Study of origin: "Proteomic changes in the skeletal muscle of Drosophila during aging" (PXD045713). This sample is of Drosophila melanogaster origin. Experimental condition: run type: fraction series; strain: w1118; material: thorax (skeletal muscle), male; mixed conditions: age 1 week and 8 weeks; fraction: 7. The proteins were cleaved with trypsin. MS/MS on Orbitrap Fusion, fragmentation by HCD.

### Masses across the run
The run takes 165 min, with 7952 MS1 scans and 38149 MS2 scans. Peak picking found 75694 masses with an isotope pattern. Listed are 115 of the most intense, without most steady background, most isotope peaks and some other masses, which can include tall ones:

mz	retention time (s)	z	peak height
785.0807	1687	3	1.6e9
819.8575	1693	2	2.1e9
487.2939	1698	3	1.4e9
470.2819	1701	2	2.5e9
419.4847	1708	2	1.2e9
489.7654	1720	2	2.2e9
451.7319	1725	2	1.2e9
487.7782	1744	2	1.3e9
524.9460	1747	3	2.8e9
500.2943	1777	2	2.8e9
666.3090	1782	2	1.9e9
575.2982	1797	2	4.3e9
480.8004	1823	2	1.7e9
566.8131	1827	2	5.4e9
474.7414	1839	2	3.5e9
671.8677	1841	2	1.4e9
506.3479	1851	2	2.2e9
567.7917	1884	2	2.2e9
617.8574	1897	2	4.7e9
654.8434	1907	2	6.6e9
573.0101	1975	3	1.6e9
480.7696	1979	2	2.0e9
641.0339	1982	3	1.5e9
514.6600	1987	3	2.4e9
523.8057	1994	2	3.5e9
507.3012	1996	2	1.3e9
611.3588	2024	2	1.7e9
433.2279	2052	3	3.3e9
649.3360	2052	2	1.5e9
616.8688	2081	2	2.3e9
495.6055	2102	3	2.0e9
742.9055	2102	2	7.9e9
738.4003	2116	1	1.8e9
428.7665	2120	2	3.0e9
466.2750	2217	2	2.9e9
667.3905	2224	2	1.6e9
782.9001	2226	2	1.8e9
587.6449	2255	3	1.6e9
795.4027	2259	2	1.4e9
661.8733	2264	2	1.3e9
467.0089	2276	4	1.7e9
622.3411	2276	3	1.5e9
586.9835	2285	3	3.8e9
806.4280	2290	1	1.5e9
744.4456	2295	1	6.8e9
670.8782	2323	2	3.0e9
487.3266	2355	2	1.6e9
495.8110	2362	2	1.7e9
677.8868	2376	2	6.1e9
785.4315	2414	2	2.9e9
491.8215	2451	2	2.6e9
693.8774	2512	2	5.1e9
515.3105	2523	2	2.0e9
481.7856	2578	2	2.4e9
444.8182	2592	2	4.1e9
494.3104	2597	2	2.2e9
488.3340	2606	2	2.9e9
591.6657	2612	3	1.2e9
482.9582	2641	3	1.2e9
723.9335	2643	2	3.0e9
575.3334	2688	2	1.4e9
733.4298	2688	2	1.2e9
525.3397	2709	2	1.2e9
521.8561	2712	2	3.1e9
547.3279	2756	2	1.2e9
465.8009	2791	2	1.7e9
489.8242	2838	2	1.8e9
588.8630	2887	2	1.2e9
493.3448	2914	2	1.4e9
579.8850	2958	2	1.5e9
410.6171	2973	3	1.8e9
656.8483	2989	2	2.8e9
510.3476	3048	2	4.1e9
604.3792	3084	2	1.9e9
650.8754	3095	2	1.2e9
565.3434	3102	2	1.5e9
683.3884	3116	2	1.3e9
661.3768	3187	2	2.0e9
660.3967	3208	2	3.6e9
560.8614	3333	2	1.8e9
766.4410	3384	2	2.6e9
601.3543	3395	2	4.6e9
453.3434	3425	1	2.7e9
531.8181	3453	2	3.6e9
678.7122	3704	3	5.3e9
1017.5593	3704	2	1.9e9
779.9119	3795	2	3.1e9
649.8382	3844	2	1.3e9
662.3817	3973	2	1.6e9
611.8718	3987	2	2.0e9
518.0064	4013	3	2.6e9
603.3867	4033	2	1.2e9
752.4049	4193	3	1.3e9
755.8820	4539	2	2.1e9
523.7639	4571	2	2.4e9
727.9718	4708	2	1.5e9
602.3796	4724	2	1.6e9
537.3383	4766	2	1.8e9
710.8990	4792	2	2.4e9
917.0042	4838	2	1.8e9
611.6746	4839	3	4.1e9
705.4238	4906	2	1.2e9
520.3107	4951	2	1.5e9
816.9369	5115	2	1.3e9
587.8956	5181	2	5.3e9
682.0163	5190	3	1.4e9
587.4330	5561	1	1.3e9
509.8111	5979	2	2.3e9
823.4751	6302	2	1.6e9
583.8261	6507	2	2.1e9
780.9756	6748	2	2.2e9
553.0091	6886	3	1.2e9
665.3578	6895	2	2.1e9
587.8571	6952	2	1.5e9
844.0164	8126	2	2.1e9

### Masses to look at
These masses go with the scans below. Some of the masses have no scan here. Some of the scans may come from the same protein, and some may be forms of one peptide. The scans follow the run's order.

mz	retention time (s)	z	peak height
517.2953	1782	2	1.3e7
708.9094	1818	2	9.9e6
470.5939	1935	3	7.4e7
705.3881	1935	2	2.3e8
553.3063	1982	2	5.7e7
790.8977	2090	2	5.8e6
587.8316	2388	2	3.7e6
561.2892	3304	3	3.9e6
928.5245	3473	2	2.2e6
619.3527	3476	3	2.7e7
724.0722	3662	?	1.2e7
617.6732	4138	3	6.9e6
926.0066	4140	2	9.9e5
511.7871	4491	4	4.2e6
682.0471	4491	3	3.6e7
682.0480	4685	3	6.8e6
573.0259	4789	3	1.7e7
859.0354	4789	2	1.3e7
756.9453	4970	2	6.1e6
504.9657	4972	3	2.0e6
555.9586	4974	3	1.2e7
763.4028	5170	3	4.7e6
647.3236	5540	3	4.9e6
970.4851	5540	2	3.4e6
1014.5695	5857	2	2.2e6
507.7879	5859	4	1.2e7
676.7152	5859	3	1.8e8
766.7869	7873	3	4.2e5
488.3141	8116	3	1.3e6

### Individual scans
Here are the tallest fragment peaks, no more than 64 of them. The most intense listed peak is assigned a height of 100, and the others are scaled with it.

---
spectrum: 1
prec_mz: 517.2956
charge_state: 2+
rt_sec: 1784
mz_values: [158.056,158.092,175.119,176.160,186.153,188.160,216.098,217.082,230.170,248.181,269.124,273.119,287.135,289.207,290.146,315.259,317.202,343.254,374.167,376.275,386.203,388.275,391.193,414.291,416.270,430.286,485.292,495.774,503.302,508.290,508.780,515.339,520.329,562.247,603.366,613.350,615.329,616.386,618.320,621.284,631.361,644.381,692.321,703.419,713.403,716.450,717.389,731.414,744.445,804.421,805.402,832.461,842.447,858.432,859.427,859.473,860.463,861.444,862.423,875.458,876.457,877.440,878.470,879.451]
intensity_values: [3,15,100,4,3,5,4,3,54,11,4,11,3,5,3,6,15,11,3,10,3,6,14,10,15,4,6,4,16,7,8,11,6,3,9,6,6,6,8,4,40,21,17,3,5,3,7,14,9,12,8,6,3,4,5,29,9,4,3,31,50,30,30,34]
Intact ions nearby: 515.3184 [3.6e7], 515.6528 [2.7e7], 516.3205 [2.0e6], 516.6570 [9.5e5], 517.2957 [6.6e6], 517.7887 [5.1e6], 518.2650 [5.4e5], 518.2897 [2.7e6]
Peak labels: 175.119 (y1), 290.146 (y2), 618.320 (y5), 717.389 (y6), 317.202 (b1), 416.270 (b2), 503.302 (b3), 631.361 (b4), 744.445 (b5), 859.473 (b6), 158.092 (y1-NH3), 273.119 (y2-NH3), 386.203 (y3-NH3), 485.292 (b3-H2O), 613.350 (b4-H2O), 842.447 (b6-NH3), 289.207 (a1), 388.275 (a2), 603.366 (a4), 716.450 (a5), 508.290 (precursor-H2O²⁺), 508.780 (precursor-NH3²⁺), 230.170 (whole tag)
Likeliest peptide: [TMT6plex]-SVSQIDR
Estimated confidence: good, 85%
Runners-up: -

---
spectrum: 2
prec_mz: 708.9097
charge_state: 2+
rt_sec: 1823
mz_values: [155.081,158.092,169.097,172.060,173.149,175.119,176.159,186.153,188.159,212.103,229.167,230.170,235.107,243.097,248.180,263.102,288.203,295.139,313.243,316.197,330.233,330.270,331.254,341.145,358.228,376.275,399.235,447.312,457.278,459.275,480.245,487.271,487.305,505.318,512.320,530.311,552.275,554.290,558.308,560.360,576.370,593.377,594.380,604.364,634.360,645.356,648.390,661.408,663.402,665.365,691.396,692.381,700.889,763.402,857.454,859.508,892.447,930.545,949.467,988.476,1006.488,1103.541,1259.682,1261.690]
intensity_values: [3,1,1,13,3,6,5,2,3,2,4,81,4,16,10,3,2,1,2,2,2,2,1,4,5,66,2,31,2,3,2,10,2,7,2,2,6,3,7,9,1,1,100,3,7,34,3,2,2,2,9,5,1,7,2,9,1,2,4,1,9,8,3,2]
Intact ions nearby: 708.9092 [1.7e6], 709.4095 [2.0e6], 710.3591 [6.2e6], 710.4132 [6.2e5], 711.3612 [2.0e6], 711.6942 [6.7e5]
Peak labels: 376.275 (y1), 560.360 (y3), 661.408 (y4), 859.508 (y6), 930.545 (y7), 358.228 (b1), 487.271 (b2), 558.308 (b3), 857.454 (b6), 330.233 (a1), 459.275 (a2), 530.311 (a3), 230.170 (whole tag)
Likeliest peptide: [TMT6plex]-QEAPTTPSK[TMT6plex]
Estimated confidence: firm, 99%
Runners-up: -

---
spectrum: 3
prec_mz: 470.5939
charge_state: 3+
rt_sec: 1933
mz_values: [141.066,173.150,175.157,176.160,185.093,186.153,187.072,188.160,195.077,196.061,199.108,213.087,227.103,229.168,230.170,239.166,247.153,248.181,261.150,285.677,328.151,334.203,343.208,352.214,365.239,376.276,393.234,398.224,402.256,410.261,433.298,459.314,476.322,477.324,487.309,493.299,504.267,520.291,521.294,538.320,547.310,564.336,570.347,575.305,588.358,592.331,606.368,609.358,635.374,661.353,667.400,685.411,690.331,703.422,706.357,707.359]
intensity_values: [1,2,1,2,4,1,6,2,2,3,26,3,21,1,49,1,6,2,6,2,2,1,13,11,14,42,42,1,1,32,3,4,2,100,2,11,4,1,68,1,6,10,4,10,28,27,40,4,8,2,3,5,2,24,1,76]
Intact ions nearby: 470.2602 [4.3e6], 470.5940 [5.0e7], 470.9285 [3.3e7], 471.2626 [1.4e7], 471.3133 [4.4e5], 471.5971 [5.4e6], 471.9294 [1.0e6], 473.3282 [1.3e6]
Peak labels: 376.276 (y1), 477.324 (y2), 239.166 (y2²⁺), 606.368 (y3), 703.422 (y4), 352.214 (y4²⁺), 393.234 (b1), 521.294 (b2), 592.331 (b3), 707.359 (b4), 459.314 (y2-H2O), 588.358 (y3-H2O), 685.411 (y4-H2O), 343.208 (y4-H2O²⁺), 504.267 (b2-NH3), 575.305 (b3-NH3), 690.331 (b4-NH3), 365.239 (a1), 493.299 (a2), 564.336 (a3), 185.093 (internal-DP-CO), 187.072 (internal-AD), 199.108 (internal-PE-CO), 213.087 (internal-DP), 227.103 (internal-PE), 328.151 (internal-PET), 230.170 (whole tag)
Likeliest peptide: [TMT6plex]-YQADPETK[TMT6plex]
Estimated confidence: firm, 99%
Runners-up: -

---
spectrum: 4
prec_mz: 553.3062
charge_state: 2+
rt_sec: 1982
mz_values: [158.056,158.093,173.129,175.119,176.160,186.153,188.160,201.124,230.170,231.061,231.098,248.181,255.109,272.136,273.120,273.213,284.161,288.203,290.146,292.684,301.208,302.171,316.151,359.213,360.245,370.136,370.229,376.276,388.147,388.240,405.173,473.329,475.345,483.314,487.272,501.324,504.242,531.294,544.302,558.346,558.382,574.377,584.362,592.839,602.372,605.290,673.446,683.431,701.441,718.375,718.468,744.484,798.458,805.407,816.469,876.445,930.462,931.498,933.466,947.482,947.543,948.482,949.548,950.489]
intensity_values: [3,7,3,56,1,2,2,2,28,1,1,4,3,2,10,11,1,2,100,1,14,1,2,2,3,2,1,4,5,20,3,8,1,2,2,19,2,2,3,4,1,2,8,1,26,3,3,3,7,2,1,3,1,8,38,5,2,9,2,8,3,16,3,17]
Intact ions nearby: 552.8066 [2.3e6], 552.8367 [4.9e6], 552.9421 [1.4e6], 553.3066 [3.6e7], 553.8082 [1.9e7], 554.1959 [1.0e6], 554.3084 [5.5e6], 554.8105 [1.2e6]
Peak labels: 175.119 (y1), 290.146 (y2), 405.173 (y3), 504.242 (y4), 605.290 (y5), 718.375 (y6), 805.407 (y7), 301.208 (b1), 388.240 (b2), 501.324 (b3), 602.372 (b4), 701.441 (b5), 816.469 (b6), 931.498 (b7), 158.093 (y1-NH3), 272.136 (y2-H2O), 273.120 (y2-NH3), 388.147 (y3-NH3), 370.229 (b2-H2O), 483.314 (b3-H2O), 584.362 (b4-H2O), 683.431 (b5-H2O), 798.458 (b6-H2O), 273.213 (a1), 360.245 (a2), 473.329 (a3), 574.377 (a4), 673.446 (a5), 544.302 (precursor-H2O²⁺), 173.129 (internal-SI-CO), 201.124 (internal-SI), 231.061 (internal-DD), 284.161 (internal-SIT-H2O), 302.171 (internal-SIT), 316.151 (internal-TVD), 230.170 (whole tag)
Likeliest peptide: [TMT6plex]-ASITVDDR
Estimated confidence: firm, 99%
Runners-up: -

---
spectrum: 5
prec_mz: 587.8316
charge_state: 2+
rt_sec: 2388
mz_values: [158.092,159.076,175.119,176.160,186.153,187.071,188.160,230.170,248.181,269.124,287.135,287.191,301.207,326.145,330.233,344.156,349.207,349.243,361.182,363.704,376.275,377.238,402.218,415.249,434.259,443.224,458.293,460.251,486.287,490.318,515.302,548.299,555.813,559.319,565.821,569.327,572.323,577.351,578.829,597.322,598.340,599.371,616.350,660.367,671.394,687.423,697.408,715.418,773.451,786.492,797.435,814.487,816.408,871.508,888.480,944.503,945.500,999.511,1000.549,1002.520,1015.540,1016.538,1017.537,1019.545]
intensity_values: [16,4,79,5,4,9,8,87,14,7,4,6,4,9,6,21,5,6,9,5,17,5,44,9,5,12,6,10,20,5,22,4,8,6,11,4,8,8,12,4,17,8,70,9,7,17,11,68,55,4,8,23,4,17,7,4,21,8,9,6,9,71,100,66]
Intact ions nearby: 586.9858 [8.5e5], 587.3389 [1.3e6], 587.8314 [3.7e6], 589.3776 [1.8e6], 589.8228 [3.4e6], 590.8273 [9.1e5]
Peak labels: 175.119 (y1), 361.182 (y3), 460.251 (y4), 559.319 (y5), 660.367 (y6), 773.451 (y7), 888.480 (y8), 287.191 (b1), 402.218 (b2), 515.302 (b3), 616.350 (b4), 715.418 (b5), 814.487 (b6), 871.508 (b7), 1000.549 (b8), 158.092 (y1-NH3), 287.135 (y2-NH3), 344.156 (y3-NH3), 443.224 (y4-NH3), 598.340 (b4-H2O), 697.408 (b5-H2O), 687.423 (a5), 786.492 (a6), 578.829 (precursor-H2O²⁺), 159.076 (internal-GE-CO), 187.071 (internal-GE), 230.170 (whole tag)
Likeliest peptide: [TMT6plex]-GDLTVVGER
Estimated confidence: good, 90%
Runners-up: -

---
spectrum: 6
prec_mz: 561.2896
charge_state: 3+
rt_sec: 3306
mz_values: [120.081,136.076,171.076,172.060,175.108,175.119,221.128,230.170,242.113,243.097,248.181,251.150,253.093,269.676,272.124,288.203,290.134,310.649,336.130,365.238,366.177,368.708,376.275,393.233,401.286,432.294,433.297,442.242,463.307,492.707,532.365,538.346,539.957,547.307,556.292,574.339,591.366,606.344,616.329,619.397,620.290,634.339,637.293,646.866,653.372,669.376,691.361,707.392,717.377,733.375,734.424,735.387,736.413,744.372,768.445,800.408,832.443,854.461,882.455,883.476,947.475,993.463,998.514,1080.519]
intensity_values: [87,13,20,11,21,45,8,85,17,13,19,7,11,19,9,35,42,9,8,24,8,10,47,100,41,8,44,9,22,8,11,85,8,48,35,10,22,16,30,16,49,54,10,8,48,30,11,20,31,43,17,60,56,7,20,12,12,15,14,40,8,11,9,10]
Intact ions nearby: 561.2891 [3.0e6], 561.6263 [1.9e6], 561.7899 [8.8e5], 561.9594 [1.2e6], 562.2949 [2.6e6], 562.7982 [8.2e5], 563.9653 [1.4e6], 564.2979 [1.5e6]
Peak labels: 175.119 (y1), 288.203 (y2), 401.286 (y3), 538.346 (y4), 269.676 (y4²⁺), 653.372 (y5), 800.408 (y6), 947.475 (y7), 393.233 (b1), 547.307 (b3), 634.339 (b4), 735.387 (b5), 882.455 (b6), 736.413 (y6-CH4SO), 883.476 (y7-CH4SO), 616.329 (b4-H2O), 717.377 (b5-H2O), 1080.519 (b8-CH4SO), 365.238 (a1), 606.344 (a4), 707.392 (a5), 854.461 (a6), 539.957 (precursor-CH4SO³⁺), 242.113 (internal-PGS), 251.150 (internal-HI), 253.093 (internal-DH), 366.177 (internal-DHI), 120.081 (imm F), 136.076 (imm Y), 230.170 (whole tag)
Likeliest peptide: [TMT6plex]-YPGSTFM[Oxidation]DHILR
Estimated confidence: firm, 99%
Runners-up: -

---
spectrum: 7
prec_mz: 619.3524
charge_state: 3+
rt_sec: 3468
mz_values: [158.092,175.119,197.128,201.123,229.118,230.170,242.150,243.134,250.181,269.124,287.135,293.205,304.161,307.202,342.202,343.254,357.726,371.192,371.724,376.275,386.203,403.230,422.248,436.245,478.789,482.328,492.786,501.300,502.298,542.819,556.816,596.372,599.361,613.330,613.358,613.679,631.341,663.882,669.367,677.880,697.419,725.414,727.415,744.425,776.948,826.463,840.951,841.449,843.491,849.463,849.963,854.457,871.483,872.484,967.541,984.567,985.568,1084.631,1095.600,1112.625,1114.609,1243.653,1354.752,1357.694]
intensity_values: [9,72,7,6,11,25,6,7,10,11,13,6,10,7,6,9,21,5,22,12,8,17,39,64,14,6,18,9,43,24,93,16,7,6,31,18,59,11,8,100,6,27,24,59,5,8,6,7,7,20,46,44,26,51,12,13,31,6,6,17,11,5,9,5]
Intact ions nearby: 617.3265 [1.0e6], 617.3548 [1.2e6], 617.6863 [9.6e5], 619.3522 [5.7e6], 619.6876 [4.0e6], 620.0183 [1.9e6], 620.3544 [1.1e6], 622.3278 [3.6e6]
Peak labels: 175.119 (y1), 304.161 (y2), 403.230 (y3), 502.298 (y4), 631.341 (y5), 744.425 (y6), 872.484 (y7), 985.568 (y8), 1114.609 (y9), 1243.653 (y10), 1357.694 (y11), 343.254 (b1), 250.181 (b2²⁺), 307.202 (b3²⁺), 371.724 (b4²⁺), 871.483 (b5), 436.245 (b5²⁺), 984.567 (b6), 492.786 (b6²⁺), 1112.625 (b7), 556.816 (b7²⁺), 613.358 (b8²⁺), 1354.752 (b9), 677.880 (b9²⁺), 727.415 (b10²⁺), 776.948 (b11²⁺), 158.092 (y1-NH3), 287.135 (y2-NH3), 386.203 (y3-NH3), 613.330 (y5-H2O), 482.328 (b2-NH3), 596.372 (b3-NH3), 725.414 (b4-NH3), 854.457 (b5-NH3), 967.541 (b6-NH3), 1095.600 (b7-NH3), 669.367 (b9-NH3²⁺), 843.491 (a5), 1084.631 (a7), 613.679 (precursor-NH3³⁺), 201.123 (internal-EV-CO), 229.118 (internal-EV), 242.150 (internal-IQ), 243.134 (internal-EI), 342.202 (internal-IEV), 371.192 (internal-EIQ), 230.170 (whole tag)
Likeliest peptide: [TMT6plex]-IRNEEIQIEVVER
Estimated confidence: firm, 99%
Runners-up: -

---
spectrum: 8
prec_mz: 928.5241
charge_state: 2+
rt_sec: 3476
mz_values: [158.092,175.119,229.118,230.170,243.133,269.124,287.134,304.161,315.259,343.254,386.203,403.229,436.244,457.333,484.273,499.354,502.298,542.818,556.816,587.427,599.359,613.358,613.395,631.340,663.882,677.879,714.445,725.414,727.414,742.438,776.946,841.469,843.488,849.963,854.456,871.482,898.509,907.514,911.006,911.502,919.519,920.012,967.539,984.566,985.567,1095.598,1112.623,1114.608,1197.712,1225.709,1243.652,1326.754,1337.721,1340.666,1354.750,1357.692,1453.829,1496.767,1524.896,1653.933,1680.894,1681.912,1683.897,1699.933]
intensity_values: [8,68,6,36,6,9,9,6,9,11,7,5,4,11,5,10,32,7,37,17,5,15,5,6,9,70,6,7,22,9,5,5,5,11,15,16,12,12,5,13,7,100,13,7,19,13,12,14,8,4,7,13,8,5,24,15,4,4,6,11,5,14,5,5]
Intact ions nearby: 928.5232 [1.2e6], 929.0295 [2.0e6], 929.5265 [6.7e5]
The same neutral mass as scan 7, in a different charge state and at about the same time. Recurring here: that scan's y2, y3, y4, y5, y8, y9, y10 and y11.
Peak labels: 175.119 (y1), 304.161 (y2), 403.229 (y3), 502.298 (y4), 631.340 (y5), 985.567 (y8), 1114.608 (y9), 1243.652 (y10), 1357.692 (y11), 343.254 (b1), 499.354 (b2), 613.395 (b3), 742.438 (b4), 871.482 (b5), 984.566 (b6), 1112.623 (b7), 556.816 (b7²⁺), 1225.709 (b8), 613.358 (b8²⁺), 1354.750 (b9), 677.879 (b9²⁺), 1453.829 (b10), 727.414 (b10²⁺), 776.946 (b11²⁺), 841.469 (b12²⁺), 158.092 (y1-NH3), 287.134 (y2-NH3), 386.203 (y3-NH3), 1340.666 (y11-NH3), 1496.767 (y12-NH3), 725.414 (b4-NH3), 854.456 (b5-NH3), 967.539 (b6-NH3), 484.273 (b6-NH3²⁺), 1095.598 (b7-NH3), 1337.721 (b9-NH3), 315.259 (a1), 714.445 (a4), 843.488 (a5), 1197.712 (a8), 1326.754 (a9), 919.519 (precursor-H2O²⁺), 920.012 (precursor-NH3²⁺), 229.118 (internal-EV), 243.133 (internal-EI), 230.170 (whole tag)
Likeliest peptide: [TMT6plex]-IRNEEIQIEVVER
Estimated confidence: firm, 99%
Runners-up: -

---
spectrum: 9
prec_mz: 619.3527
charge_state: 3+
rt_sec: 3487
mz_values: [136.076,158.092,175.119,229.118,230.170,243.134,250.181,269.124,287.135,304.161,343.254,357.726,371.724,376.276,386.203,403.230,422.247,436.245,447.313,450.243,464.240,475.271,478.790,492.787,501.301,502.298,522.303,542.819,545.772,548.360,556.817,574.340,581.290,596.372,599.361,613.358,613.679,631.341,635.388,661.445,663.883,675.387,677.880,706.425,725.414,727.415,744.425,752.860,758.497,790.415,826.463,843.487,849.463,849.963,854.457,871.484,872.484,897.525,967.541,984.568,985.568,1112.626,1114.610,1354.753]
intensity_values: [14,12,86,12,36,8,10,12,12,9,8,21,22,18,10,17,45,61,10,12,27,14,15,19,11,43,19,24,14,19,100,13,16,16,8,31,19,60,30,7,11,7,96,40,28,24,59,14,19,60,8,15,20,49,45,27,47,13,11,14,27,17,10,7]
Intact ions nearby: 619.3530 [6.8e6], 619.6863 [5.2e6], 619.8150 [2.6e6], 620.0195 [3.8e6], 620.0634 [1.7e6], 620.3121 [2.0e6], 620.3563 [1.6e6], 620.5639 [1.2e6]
Same precursor as scan 7 and at about the same time. Shared peaks include scan 7's y2, y3, y4, y5, y6, y7, y8 and y9.
Peak labels: 175.119 (y1), 304.161 (y2), 403.230 (y3), 502.298 (y4), 631.341 (y5), 744.425 (y6), 872.484 (y7), 985.568 (y8), 1114.610 (y9), 343.254 (b1), 250.181 (b2²⁺), 371.724 (b4²⁺), 871.484 (b5), 436.245 (b5²⁺), 984.568 (b6), 492.787 (b6²⁺), 1112.626 (b7), 556.817 (b7²⁺), 613.358 (b8²⁺), 1354.753 (b9), 677.880 (b9²⁺), 727.415 (b10²⁺), 158.092 (y1-NH3), 287.135 (y2-NH3), 386.203 (y3-NH3), 596.372 (b3-NH3), 725.414 (b4-NH3), 854.457 (b5-NH3), 967.541 (b6-NH3), 843.487 (a5), 613.679 (precursor-NH3³⁺), 229.118 (internal-EV), 243.134 (internal-EI), 230.170 (whole tag)
Likeliest peptide: [TMT6plex]-IRNEEIQIEVVER
Estimated confidence: firm, 99%
Runners-up: -

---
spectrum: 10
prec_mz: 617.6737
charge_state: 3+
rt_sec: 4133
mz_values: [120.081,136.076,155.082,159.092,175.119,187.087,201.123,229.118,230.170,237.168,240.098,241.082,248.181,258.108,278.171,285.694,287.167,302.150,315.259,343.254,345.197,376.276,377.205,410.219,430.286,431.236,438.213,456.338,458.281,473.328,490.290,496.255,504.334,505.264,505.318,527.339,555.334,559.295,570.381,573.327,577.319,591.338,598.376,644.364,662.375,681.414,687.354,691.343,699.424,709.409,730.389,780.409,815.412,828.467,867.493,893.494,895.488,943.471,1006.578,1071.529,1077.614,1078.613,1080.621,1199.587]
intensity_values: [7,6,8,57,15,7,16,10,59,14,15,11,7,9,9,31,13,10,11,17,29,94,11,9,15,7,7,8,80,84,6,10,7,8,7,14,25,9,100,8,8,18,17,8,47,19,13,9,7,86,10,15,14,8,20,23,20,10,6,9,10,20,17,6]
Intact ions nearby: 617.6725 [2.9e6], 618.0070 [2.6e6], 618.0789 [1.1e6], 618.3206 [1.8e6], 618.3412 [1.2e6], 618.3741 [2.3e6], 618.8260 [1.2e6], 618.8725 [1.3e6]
Peak labels: 376.276 (y1), 473.328 (y2), 237.168 (y2²⁺), 570.381 (y3), 285.694 (y3²⁺), 699.424 (y4), 828.467 (y5), 345.197 (b1), 458.281 (b2), 555.334 (b3), 709.409 (b5), 895.488 (b6), 681.414 (y4-H2O), 430.286 (a2), 527.339 (a3), 867.493 (a6), 155.082 (internal-PG), 240.098 (internal-QE-H2O), 258.108 (internal-QE), 438.213 (internal-PPGW), 159.092 (imm W), 230.170 (whole tag)
Likeliest peptide: [TMT6plex]-DLPPGWQEEPPK[TMT6plex]
Estimated confidence: firm, 99%
Runners-up: -

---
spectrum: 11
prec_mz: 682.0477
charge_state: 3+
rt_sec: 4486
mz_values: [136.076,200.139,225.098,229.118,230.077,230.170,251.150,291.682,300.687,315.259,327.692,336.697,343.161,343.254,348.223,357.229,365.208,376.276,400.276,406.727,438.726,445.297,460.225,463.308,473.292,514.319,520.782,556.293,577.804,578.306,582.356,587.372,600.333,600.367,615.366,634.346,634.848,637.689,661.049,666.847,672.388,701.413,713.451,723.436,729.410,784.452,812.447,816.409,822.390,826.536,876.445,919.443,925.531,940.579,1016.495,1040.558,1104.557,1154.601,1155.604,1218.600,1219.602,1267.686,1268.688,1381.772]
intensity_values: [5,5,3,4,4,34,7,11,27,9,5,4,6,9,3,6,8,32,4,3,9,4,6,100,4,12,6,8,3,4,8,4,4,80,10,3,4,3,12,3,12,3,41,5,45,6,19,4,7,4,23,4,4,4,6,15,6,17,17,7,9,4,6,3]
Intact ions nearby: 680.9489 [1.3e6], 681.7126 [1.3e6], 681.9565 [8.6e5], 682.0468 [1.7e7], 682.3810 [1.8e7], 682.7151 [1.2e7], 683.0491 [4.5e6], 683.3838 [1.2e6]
Peak labels: 376.276 (y1), 463.308 (y2), 600.367 (y3), 300.687 (y3²⁺), 713.451 (y4), 357.229 (y4²⁺), 826.536 (y5), 940.579 (y6), 343.254 (b1), 400.276 (b2), 514.319 (b3), 615.366 (b4), 672.388 (b5), 729.410 (b6), 876.445 (b7), 1104.557 (b9), 1218.600 (b10), 445.297 (y2-H2O), 582.356 (y3-H2O), 291.682 (y3-H2O²⁺), 348.223 (y4-H2O²⁺), 812.447 (b7-CH4SO), 925.531 (b8-CH4SO), 1040.558 (b9-CH4SO), 1154.601 (b10-CH4SO), 1267.686 (b11-CH4SO), 315.259 (a1), 587.372 (a4), 701.413 (a6), 225.098 (internal-HS), 229.118 (internal-LD), 230.077 (internal-DN), 251.150 (internal-LH), 343.161 (internal-LDN), 230.170 (whole tag), 1155.604 (b10-CH4SO M+1), 1219.602 (b10 M+1), 1268.688 (b11-CH4SO M+1)
Likeliest peptide: [TMT6plex]-IGNTGGM[Oxidation]LDNILHSK[TMT6plex]
Estimated confidence: firm, 99%
Runners-up: -

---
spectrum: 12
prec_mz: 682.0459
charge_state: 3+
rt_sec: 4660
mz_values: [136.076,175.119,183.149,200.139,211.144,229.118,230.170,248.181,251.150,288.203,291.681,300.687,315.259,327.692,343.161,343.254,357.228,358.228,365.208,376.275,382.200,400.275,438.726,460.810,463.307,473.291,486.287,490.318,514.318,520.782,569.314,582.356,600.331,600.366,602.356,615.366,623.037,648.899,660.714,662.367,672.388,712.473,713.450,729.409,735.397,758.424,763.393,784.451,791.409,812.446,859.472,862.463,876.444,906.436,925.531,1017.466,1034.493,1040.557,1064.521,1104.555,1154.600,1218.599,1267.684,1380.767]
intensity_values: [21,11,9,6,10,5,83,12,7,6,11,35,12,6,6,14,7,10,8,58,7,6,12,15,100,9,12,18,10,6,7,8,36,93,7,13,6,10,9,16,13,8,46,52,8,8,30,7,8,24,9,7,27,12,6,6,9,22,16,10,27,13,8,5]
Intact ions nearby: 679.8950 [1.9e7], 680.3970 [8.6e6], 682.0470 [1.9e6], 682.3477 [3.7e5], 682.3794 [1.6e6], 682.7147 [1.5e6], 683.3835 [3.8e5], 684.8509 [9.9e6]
The same precursor as scan 11, but 3 min later. Recurring here: that scan's b9, b10, y1, y2, y3, y3²⁺, y4 and y4²⁺.
Peak labels: 376.275 (y1), 463.307 (y2), 600.366 (y3), 300.687 (y3²⁺), 713.450 (y4), 357.228 (y4²⁺), 343.254 (b1), 400.275 (b2), 514.318 (b3), 615.366 (b4), 672.388 (b5), 729.409 (b6), 876.444 (b7), 1104.555 (b9), 1218.599 (b10), 791.409 (b13²⁺), 582.356 (y3-H2O), 291.681 (y3-H2O²⁺), 812.446 (b7-CH4SO), 925.531 (b8-CH4SO), 1040.557 (b9-CH4SO), 1154.600 (b10-CH4SO), 1267.684 (b11-CH4SO), 1380.767 (b12-CH4SO), 315.259 (a1), 660.714 (precursor-CH4SO³⁺), 229.118 (internal-LD), 251.150 (internal-LH), 343.161 (internal-LDN), 230.170 (whole tag)
Likeliest peptide: [TMT6plex]-IGNTGGM[Oxidation]LDNILHSK[TMT6plex]
Estimated confidence: firm, 99%
Runners-up: -

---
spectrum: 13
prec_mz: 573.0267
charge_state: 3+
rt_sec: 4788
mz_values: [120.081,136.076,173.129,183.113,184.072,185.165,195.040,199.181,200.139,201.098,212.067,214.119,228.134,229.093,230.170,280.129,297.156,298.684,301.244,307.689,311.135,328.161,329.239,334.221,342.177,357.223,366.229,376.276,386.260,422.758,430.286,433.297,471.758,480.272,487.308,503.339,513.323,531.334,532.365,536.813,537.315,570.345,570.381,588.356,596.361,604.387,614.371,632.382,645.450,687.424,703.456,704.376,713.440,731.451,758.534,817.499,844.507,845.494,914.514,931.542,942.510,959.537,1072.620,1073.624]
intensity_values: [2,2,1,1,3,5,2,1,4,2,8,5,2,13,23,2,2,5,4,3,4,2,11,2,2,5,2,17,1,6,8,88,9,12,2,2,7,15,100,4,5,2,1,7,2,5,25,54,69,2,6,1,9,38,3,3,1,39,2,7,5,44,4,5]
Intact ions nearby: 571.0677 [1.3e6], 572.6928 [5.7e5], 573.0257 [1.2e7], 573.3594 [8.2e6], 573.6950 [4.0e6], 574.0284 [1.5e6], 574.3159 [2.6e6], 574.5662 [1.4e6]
Peak labels: 376.276 (y1), 433.297 (y2), 532.365 (y3), 645.450 (y4), 758.534 (y5), 329.239 (b1), 430.286 (b2), 531.334 (b3), 632.382 (b4), 731.451 (b5), 845.494 (b6), 959.537 (b7), 1072.620 (b8), 513.323 (b3-H2O), 614.371 (b4-H2O), 713.440 (b5-H2O), 942.510 (b7-NH3), 301.244 (a1), 503.339 (a3), 604.387 (a4), 703.456 (a5), 817.499 (a6), 931.542 (a7), 200.139 (internal-NI-CO), 201.098 (internal-NN-CO), 214.119 (internal-VN), 228.134 (internal-NI), 229.093 (internal-NN), 328.161 (internal-VNN), 342.177 (internal-NNI), 230.170 (whole tag), 1073.624 (b8 M+1)
Likeliest peptide: [TMT6plex]-VTTTVNNIIVGK[TMT6plex]
Estimated confidence: firm, 99%
Runners-up: -

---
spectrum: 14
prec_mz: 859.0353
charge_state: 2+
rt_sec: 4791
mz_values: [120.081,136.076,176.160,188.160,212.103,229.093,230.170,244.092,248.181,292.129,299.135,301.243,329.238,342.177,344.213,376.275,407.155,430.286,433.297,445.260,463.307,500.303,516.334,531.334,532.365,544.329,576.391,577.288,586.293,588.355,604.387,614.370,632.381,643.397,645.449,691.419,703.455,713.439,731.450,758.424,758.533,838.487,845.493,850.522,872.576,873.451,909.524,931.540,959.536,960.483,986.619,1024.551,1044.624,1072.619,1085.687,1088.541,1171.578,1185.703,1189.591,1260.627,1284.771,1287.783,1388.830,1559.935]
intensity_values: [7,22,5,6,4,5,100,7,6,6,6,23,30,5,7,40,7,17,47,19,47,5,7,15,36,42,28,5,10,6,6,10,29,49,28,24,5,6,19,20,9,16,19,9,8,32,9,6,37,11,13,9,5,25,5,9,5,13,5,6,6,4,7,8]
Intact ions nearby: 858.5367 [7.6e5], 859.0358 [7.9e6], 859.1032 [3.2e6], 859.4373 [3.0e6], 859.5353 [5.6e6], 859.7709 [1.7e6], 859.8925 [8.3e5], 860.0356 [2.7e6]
The same neutral mass as scan 13, in a different charge state and at about the same time. Shared peaks include scan 13's b6, b7, b8, y1, y2, y3, y4 and y5.
Peak labels: 376.275 (y1), 433.297 (y2), 532.365 (y3), 645.449 (y4), 758.533 (y5), 872.576 (y6), 986.619 (y7), 1085.687 (y8), 1287.783 (y10), 1388.830 (y11), 329.238 (b1), 430.286 (b2), 531.334 (b3), 632.381 (b4), 731.450 (b5), 845.493 (b6), 959.536 (b7), 1072.619 (b8), 1185.703 (b9), 1284.771 (b10), 614.370 (b4-H2O), 713.439 (b5-H2O), 301.243 (a1), 604.387 (a4), 703.455 (a5), 931.540 (a7), 1044.624 (a8), 850.522 (precursor-NH3²⁺), 229.093 (internal-NN), 342.177 (internal-NNI), 230.170 (whole tag)
Likeliest peptide: [TMT6plex]-VTTTVNNIIVGK[TMT6plex]
Estimated confidence: firm, 99%
Runners-up: -
Probable co-eluting peptide: [TMT6plex]-NTVVDDSQTAYQDAFDISK[TMT6plex], charge 3, m/z 859.10; its peaks: 445.260 (b2), 463.307 (y2), 544.329 (b3), 576.391 (y3), 643.397 (b4), 691.419 (y4), 758.424 (b5), 838.487 (y5), 873.451 (b6), 909.524 (y6), 960.483 (b7), 1024.551 (y7), 1088.541 (b8), 1189.591 (b9), 1260.627 (b10)

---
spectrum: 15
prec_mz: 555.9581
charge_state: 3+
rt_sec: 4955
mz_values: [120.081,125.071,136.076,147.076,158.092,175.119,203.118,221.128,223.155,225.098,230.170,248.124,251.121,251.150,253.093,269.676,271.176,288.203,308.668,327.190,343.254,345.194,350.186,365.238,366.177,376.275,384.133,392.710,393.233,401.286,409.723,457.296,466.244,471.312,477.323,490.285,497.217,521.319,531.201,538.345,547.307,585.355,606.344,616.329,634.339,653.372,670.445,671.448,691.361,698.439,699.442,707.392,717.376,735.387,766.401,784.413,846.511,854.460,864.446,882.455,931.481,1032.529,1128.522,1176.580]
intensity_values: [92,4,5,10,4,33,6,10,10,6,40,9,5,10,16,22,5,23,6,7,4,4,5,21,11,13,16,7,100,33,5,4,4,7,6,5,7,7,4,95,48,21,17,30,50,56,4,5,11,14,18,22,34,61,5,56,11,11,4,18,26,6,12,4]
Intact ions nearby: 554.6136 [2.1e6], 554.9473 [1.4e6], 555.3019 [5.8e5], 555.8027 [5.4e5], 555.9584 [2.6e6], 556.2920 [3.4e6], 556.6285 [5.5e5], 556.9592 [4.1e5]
Compared with scan 6, the neutral mass is about 15.99 Da lighter. The peaks in common include scan 6's b5, b6, y1, y2, y3, y4, y4²⁺ and y5. Moved by the same mass: that scan's y6 to 784.413, y7 to 931.481.
Peak labels: 175.119 (y1), 288.203 (y2), 401.286 (y3), 538.345 (y4), 269.676 (y4²⁺), 653.372 (y5), 327.190 (y5²⁺), 784.413 (y6), 392.710 (y6²⁺), 931.481 (y7), 466.244 (y7²⁺), 1032.529 (y8), 1176.580 (y10), 393.233 (b1), 490.285 (b2), 547.307 (b3), 634.339 (b4), 735.387 (b5), 882.455 (b6), 1128.522 (b8), 158.092 (y1-NH3), 271.176 (y2-NH3), 521.319 (y4-NH3), 766.401 (y6-H2O), 616.329 (b4-H2O), 717.376 (b5-H2O), 864.446 (b6-H2O), 365.238 (a1), 606.344 (a4), 707.392 (a5), 854.460 (a6), 223.155 (internal-HI-CO), 225.098 (internal-DH-CO), 251.150 (internal-HI), 253.093 (internal-DH), 366.177 (internal-DHI), 384.133 (internal-MDH), 497.217 (internal-MDHI), 531.201 (internal-FMDH), 120.081 (imm F), 136.076 (imm Y), 230.170 (whole tag)
Likeliest peptide: [TMT6plex]-YPGSTFMDHILR
Estimated confidence: firm, 99%
Runners-up: -

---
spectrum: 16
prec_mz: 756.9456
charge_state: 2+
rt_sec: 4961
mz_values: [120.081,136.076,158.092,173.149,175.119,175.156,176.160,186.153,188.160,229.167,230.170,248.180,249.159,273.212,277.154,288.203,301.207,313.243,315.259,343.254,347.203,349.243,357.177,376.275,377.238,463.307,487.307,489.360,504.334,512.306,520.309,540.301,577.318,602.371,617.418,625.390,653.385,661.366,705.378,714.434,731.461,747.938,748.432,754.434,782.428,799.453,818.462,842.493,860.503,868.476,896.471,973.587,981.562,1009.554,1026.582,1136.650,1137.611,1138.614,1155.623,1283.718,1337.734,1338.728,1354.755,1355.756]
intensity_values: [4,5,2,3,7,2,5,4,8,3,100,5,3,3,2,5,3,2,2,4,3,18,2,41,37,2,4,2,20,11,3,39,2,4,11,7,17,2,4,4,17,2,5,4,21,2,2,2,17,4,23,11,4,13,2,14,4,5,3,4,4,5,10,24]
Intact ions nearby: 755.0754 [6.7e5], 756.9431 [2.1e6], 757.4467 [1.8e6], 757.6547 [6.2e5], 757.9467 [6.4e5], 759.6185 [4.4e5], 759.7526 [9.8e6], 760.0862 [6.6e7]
Peak labels: 376.275 (y1), 504.334 (y2), 617.418 (y3), 731.461 (y4), 860.503 (y5), 973.587 (y6), 1136.650 (y7), 377.238 (b1), 540.301 (b2), 653.385 (b3), 782.428 (b4), 896.471 (b5), 1009.554 (b6), 1137.611 (b7), 714.434 (y4-NH3), 842.493 (y5-H2O), 349.243 (a1), 512.306 (a2), 625.390 (a3), 754.434 (a4), 868.476 (a5), 981.562 (a6), 747.938 (precursor-H2O²⁺), 748.432 (precursor-NH3²⁺), 249.159 (internal-YI-CO), 277.154 (internal-YI), 357.177 (internal-IEN), 120.081 (imm F), 136.076 (imm Y), 230.170 (whole tag), 1138.614 (b7 M+1)
Likeliest peptide: [TMT6plex]-FYIENLQK[TMT6plex]
Estimated confidence: firm, 99%
Runners-up: -

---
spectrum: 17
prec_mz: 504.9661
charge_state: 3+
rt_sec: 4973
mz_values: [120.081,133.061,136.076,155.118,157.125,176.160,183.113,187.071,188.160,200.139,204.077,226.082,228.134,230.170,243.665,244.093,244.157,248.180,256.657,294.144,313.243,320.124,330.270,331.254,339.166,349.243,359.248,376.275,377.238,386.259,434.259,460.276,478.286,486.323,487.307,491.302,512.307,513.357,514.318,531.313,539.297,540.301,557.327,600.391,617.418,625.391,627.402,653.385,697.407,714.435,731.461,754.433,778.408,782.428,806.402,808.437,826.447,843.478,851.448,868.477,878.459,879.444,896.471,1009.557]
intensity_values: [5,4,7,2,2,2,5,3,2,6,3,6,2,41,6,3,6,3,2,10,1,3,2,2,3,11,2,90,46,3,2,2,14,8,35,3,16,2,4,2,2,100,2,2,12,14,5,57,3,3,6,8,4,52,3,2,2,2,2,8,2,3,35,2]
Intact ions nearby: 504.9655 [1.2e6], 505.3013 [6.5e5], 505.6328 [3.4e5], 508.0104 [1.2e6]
Same neutral mass as scan 16, in a different charge state and at about the same time. Shared peaks include that scan's b2, b3, b4, b5, b6, y1, y3 and y4.
Peak labels: 376.275 (y1), 617.418 (y3), 731.461 (y4), 377.238 (b1), 540.301 (b2), 653.385 (b3), 782.428 (b4), 896.471 (b5), 1009.557 (b6), 359.248 (y1-NH3), 486.323 (y2-H2O), 244.157 (y2-NH3²⁺), 600.391 (y3-NH3), 714.435 (y4-NH3), 843.478 (y5-NH3), 878.459 (b5-H2O), 879.444 (b5-NH3), 349.243 (a1), 512.307 (a2), 625.391 (a3), 754.433 (a4), 868.477 (a5), 200.139 (internal-NL-CO), 226.082 (internal-EN-H2O), 228.134 (internal-NL), 244.093 (internal-EN), 120.081 (imm F), 136.076 (imm Y), 230.170 (whole tag)
Likeliest peptide: [TMT6plex]-FYIENLQK[TMT6plex]
Estimated confidence: firm, 99%
Runners-up: -

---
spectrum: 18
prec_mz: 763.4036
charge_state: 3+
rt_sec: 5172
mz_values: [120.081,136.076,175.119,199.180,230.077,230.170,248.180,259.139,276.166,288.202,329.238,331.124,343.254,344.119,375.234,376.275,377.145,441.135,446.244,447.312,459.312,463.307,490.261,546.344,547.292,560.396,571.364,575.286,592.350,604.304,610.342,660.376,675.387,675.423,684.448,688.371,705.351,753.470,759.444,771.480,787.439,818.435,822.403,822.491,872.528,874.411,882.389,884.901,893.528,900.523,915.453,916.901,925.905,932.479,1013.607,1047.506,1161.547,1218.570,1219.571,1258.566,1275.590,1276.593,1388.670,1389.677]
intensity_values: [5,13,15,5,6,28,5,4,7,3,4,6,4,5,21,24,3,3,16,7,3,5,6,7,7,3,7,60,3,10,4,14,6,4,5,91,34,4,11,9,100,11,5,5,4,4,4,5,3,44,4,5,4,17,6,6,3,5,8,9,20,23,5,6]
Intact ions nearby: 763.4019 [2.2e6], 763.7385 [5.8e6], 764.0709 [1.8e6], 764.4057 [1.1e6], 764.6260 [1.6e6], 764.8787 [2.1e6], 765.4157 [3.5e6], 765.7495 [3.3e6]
Peak labels: 175.119 (y1), 276.166 (y2), 375.234 (y3), 490.261 (y4), 604.304 (y5), 705.351 (y6), 818.435 (y7), 932.479 (y8), 1047.506 (y9), 1161.547 (y10), 1218.570 (y11), 1275.590 (y12), 1388.670 (y13), 446.244 (b2), 575.286 (b3), 688.371 (b4), 787.439 (b5), 900.523 (b6), 1013.607 (b7), 259.139 (y2-NH3), 915.453 (y8-NH3), 1258.566 (y12-NH3), 547.292 (a3), 660.376 (a4), 759.444 (a5), 872.528 (a6), 230.077 (internal-ND), 331.124 (internal-TND), 344.119 (internal-NDN), 230.170 (whole tag), 1276.593 (y12 M+1), 1389.677 (y13 M+1)
Likeliest peptide: [TMT6plex]-TDEIVLIGGNDNITNDVTR
Estimated confidence: firm, 99%
Runners-up: -

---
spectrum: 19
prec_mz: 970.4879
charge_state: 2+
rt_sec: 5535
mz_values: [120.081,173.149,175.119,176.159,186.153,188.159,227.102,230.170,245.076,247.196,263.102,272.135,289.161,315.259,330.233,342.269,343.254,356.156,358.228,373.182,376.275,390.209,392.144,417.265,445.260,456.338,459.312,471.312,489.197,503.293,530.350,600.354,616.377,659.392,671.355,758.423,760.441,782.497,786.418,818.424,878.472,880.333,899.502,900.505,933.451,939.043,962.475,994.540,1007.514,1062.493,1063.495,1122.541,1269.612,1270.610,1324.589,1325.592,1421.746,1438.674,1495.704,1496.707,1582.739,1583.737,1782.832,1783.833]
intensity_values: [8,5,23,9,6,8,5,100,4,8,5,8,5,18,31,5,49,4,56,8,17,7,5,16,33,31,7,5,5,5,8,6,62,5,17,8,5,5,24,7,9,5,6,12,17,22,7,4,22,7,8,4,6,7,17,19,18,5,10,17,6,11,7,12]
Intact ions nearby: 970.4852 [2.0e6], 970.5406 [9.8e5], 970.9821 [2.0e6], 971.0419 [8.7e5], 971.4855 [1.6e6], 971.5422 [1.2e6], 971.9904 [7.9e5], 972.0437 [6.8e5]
Peak labels: 175.119 (y1), 289.161 (y2), 390.209 (y3), 503.293 (y4), 616.377 (y5), 878.472 (y7), 1007.514 (y8), 1122.541 (y9), 1269.612 (y10), 1495.704 (y12), 1582.739 (y13), 358.228 (b1), 445.260 (b2), 671.355 (b4), 818.424 (b5), 933.451 (b6), 1062.493 (b7), 1324.589 (b9), 272.135 (y2-NH3), 373.182 (y3-NH3), 330.233 (a1), 417.265 (a2), 227.102 (internal-PE), 245.076 (internal-DE), 263.102 (internal-FD), 392.144 (internal-EFD), 489.197 (internal-PEFD), 120.081 (imm F), 230.170 (whole tag), 1063.495 (b7 M+1), 1270.610 (y10 M+1), 1325.592 (b9 M+1), 1496.707 (y12 M+1), 1583.737 (y13 M+1)
Likeliest peptide: [TMT6plex]-QSPEFDEFDLITNR
Estimated confidence: firm, 99%
Runners-up: -

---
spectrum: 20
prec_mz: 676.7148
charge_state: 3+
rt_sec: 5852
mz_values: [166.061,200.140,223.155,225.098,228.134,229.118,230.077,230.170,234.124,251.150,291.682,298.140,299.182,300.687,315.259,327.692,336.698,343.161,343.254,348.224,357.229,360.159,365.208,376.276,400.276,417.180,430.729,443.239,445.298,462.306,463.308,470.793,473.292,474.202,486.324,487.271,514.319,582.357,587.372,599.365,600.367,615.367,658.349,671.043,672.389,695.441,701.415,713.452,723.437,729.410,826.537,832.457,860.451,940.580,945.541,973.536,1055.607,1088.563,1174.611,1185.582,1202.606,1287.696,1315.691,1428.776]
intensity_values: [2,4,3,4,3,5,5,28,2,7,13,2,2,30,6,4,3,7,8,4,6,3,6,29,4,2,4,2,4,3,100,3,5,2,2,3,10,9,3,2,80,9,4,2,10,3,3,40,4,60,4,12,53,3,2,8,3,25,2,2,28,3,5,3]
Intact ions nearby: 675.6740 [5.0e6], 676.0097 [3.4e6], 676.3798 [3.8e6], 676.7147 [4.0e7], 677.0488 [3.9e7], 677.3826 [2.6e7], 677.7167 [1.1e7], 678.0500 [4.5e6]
Compared with scan 12, the neutral mass is about 15.99 Da lighter. Recurring here: that scan's b5, b6, y1, y2, y3, y3²⁺, y4 and y4²⁺. Moved by the same mass: that scan's b7 to 860.451, b9 to 1088.563, b10 to 1202.606.
Peak labels: 376.276 (y1), 463.308 (y2), 600.367 (y3), 300.687 (y3²⁺), 713.452 (y4), 357.229 (y4²⁺), 826.537 (y5), 940.580 (y6), 470.793 (y6²⁺), 1055.607 (y7), 343.254 (b1), 400.276 (b2), 514.319 (b3), 615.367 (b4), 672.389 (b5), 729.410 (b6), 860.451 (b7), 973.536 (b8), 1088.563 (b9), 1202.606 (b10), 1315.691 (b11), 1428.776 (b12), 445.298 (y2-H2O), 223.155 (y2-H2O²⁺), 582.357 (y3-H2O), 291.682 (y3-H2O²⁺), 695.441 (y4-H2O), 348.224 (y4-H2O²⁺), 1185.582 (b10-NH3), 315.259 (a1), 486.324 (a3), 587.372 (a4), 701.415 (a6), 832.457 (a7), 945.541 (a8), 1174.611 (a10), 1287.696 (a11), 671.043 (precursor-NH3³⁺), 200.140 (internal-NI-CO), 225.098 (internal-HS), 228.134 (internal-NI), 229.118 (internal-LD), 230.077 (internal-DN), 251.150 (internal-LH), 343.161 (internal-LDN), 360.159 (internal-MLD), 417.180 (internal-GMLD), 474.202 (internal-MLDN), 230.170 (whole tag)
Likeliest peptide: [TMT6plex]-IGNTGGMLDNILHSK[TMT6plex]
Estimated confidence: firm, 99%
Runners-up: -

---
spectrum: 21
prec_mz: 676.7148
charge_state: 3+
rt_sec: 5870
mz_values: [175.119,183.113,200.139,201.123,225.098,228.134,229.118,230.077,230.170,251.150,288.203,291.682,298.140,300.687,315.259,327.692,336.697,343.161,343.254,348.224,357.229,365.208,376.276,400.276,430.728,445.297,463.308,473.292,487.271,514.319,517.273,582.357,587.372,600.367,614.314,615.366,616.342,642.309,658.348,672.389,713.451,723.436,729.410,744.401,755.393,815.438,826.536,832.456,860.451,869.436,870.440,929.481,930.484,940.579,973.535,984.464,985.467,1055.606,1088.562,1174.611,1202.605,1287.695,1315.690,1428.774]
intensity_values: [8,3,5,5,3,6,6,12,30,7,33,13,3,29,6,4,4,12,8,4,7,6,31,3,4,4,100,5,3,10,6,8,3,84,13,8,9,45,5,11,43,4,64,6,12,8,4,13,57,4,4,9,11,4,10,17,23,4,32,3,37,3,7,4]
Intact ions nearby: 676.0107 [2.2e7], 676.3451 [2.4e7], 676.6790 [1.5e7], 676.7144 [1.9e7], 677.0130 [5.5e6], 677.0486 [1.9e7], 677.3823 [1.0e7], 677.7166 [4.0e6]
The same precursor as scan 20 and at about the same time. The peaks in common include that scan's y2, y3, y3²⁺, y4, y4²⁺, y5, y6 and y7.
Peak labels: 376.276 (y1), 463.308 (y2), 600.367 (y3), 300.687 (y3²⁺), 713.451 (y4), 357.229 (y4²⁺), 826.536 (y5), 940.579 (y6), 1055.606 (y7), 343.254 (b1), 400.276 (b2), 514.319 (b3), 615.366 (b4), 672.389 (b5), 729.410 (b6), 860.451 (b7), 973.535 (b8), 1088.562 (b9), 1202.605 (b10), 1315.690 (b11), 1428.774 (b12), 445.297 (y2-H2O), 582.357 (y3-H2O), 291.682 (y3-H2O²⁺), 348.224 (y4-H2O²⁺), 315.259 (a1), 587.372 (a4), 832.456 (a7), 1174.611 (a10), 1287.695 (a11), 200.139 (internal-NI-CO), 201.123 (internal-LD-CO), 225.098 (internal-HS), 228.134 (internal-NI), 229.118 (internal-LD), 230.077 (internal-DN), 251.150 (internal-LH), 343.161 (internal-LDN), 230.170 (whole tag)
Likeliest peptide: [TMT6plex]-IGNTGGMLDNILHSK[TMT6plex]
Estimated confidence: firm, 99%
Runners-up: -

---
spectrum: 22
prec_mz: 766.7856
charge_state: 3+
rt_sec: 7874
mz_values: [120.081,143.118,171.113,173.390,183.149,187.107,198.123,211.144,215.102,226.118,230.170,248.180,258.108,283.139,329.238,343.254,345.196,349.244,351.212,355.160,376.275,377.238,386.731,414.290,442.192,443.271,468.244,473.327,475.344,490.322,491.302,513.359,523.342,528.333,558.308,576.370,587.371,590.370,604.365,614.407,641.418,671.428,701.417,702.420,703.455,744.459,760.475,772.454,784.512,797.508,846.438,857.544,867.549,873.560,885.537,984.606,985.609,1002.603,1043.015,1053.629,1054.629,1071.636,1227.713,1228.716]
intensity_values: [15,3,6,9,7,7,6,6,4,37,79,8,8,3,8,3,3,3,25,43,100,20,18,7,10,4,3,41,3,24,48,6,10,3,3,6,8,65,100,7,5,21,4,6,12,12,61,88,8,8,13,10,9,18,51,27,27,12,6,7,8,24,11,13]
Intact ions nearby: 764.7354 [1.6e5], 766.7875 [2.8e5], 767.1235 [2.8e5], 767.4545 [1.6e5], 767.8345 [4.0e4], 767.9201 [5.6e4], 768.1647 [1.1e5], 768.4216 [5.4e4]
Peak labels: 376.275 (y1), 491.302 (y2), 590.370 (y3), 703.455 (y4), 760.475 (y5), 873.560 (y6), 1002.603 (y7), 1227.713 (y9), 377.238 (b1), 490.322 (b2), 604.365 (b3), 701.417 (b4), 772.454 (b5), 885.537 (b6), 984.606 (b7), 1071.636 (b8), 1053.629 (b8-H2O), 349.244 (a1), 576.370 (a3), 744.459 (a5), 857.544 (a6), 143.118 (internal-LG-CO), 171.113 (internal-LG), 187.107 (internal-VS), 198.123 (internal-PQ-CO), 215.102 (internal-VD), 226.118 (internal-PQ), 258.108 (internal-QE), 283.139 (internal-NPA), 355.160 (internal-PQE), 442.192 (internal-SPQE), 468.244 (internal-PQEL), 120.081 (imm F), 230.170 (whole tag), 985.609 (b7 M+1), 1054.629 (b8-H2O M+1), 1228.716 (y9 M+1)
Likeliest peptide: [TMT6plex]-FINPAIVSPQELGIVDK[TMT6plex]
Estimated confidence: firm, 99%
Runners-up: -

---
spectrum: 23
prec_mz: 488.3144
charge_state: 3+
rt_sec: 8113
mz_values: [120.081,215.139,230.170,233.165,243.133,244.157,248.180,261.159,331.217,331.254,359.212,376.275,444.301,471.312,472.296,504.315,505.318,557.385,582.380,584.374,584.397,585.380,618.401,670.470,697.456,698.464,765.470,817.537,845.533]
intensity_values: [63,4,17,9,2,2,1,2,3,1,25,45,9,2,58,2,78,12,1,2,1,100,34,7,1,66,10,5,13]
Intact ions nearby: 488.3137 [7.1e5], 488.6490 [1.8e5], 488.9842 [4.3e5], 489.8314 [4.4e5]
Peak labels: 376.275 (y1), 505.318 (y2), 618.401 (y3), 765.470 (y4), 359.212 (b1), 472.296 (b2), 585.380 (b3), 698.464 (b4), 845.533 (b5), 244.157 (y2-H2O²⁺), 331.217 (a1), 444.301 (a2), 557.385 (a3), 670.470 (a4), 817.537 (a5), 215.139 (internal-LE-CO), 233.165 (internal-LF-CO), 243.133 (internal-LE), 261.159 (internal-LF), 120.081 (imm F), 230.170 (whole tag)
Likeliest peptide: [TMT6plex]-ELLLFLEK[TMT6plex]
Estimated confidence: firm, 99%
Runners-up: -

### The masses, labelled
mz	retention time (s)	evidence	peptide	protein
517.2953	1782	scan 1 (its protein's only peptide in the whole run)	[TMT6plex]-SVSQIDR	Npc1a (rests on one peptide)
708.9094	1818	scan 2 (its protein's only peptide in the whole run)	[TMT6plex]-QEAPTTPSK[TMT6plex]	RE73786p (Q8IGK2) (rests on one peptide)
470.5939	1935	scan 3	[TMT6plex]-YQADPETK[TMT6plex]	ATP-citrate synthase (Q6AWP8)
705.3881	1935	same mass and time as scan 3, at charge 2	[TMT6plex]-YQADPETK[TMT6plex]	ATP-citrate synthase (Q6AWP8)
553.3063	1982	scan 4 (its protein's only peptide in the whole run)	[TMT6plex]-ASITVDDR	nonA (rests on one peptide)
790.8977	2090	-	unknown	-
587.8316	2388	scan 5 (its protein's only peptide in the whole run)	[TMT6plex]-GDLTVVGER	rdog (rests on one peptide)
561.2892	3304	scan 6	[TMT6plex]-YPGSTFM[Oxidation]DHILR	ATP-citrate synthase (Q6AWP8)
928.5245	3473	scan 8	[TMT6plex]-IRNEEIQIEVVER	Flo2
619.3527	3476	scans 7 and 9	[TMT6plex]-IRNEEIQIEVVER	Flo2
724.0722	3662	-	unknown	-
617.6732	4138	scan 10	[TMT6plex]-DLPPGWQEEPPK[TMT6plex]	lqf
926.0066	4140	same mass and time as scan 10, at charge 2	[TMT6plex]-DLPPGWQEEPPK[TMT6plex]	lqf
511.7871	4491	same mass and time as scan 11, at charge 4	[TMT6plex]-IGNTGGM[Oxidation]LDNILHSK[TMT6plex]	ATP-citrate synthase (Q6AWP8)
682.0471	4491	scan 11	[TMT6plex]-IGNTGGM[Oxidation]LDNILHSK[TMT6plex]	ATP-citrate synthase (Q6AWP8)
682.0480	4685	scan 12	[TMT6plex]-IGNTGGM[Oxidation]LDNILHSK[TMT6plex]	ATP-citrate synthase (Q6AWP8)
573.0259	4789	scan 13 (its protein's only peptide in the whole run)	[TMT6plex]-VTTTVNNIIVGK[TMT6plex]	Osbp (rests on one peptide)
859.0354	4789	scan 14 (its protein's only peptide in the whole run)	[TMT6plex]-VTTTVNNIIVGK[TMT6plex]	Osbp (rests on one peptide)
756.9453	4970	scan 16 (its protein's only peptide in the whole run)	[TMT6plex]-FYIENLQK[TMT6plex]	Ppt1 (rests on one peptide)
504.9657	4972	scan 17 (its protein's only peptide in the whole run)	[TMT6plex]-FYIENLQK[TMT6plex]	Ppt1 (rests on one peptide)
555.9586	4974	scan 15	[TMT6plex]-YPGSTFMDHILR	ATP-citrate synthase (Q6AWP8)
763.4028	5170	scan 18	[TMT6plex]-TDEIVLIGGNDNITNDVTR	Flo2
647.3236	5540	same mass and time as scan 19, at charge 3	[TMT6plex]-QSPEFDEFDLITNR	lqf
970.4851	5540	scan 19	[TMT6plex]-QSPEFDEFDLITNR	lqf
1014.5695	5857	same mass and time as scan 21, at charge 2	[TMT6plex]-IGNTGGMLDNILHSK[TMT6plex]	ATP-citrate synthase (Q6AWP8)
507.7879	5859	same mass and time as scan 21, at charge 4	[TMT6plex]-IGNTGGMLDNILHSK[TMT6plex]	ATP-citrate synthase (Q6AWP8)
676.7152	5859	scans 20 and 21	[TMT6plex]-IGNTGGMLDNILHSK[TMT6plex]	ATP-citrate synthase (Q6AWP8)
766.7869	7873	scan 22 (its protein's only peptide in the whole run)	[TMT6plex]-FINPAIVSPQELGIVDK[TMT6plex]	Nf1 (rests on one peptide)
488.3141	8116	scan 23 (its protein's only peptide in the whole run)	[TMT6plex]-ELLLFLEK[TMT6plex]	AP-1gamma (rests on one peptide)

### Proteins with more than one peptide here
- Scans 3, 6, 11, 12, 15, 20 and 21: 3 peptides of ATP-citrate synthase (Q6AWP8). These scans cover residues 648-662 and 704-723 of its 1112 residues.
- Scans 7, 8, 9 and 18: 2 peptides of Flotillin-2 (Flo2, O61492). These scans cover residues 265-277 and 391-409 of its 438 residues.
- Scans 10 and 19: 2 peptides of FI19443p1 (lqf, Q9VS85). These scans cover residues 182-193 and 475-488 of its 831 residues.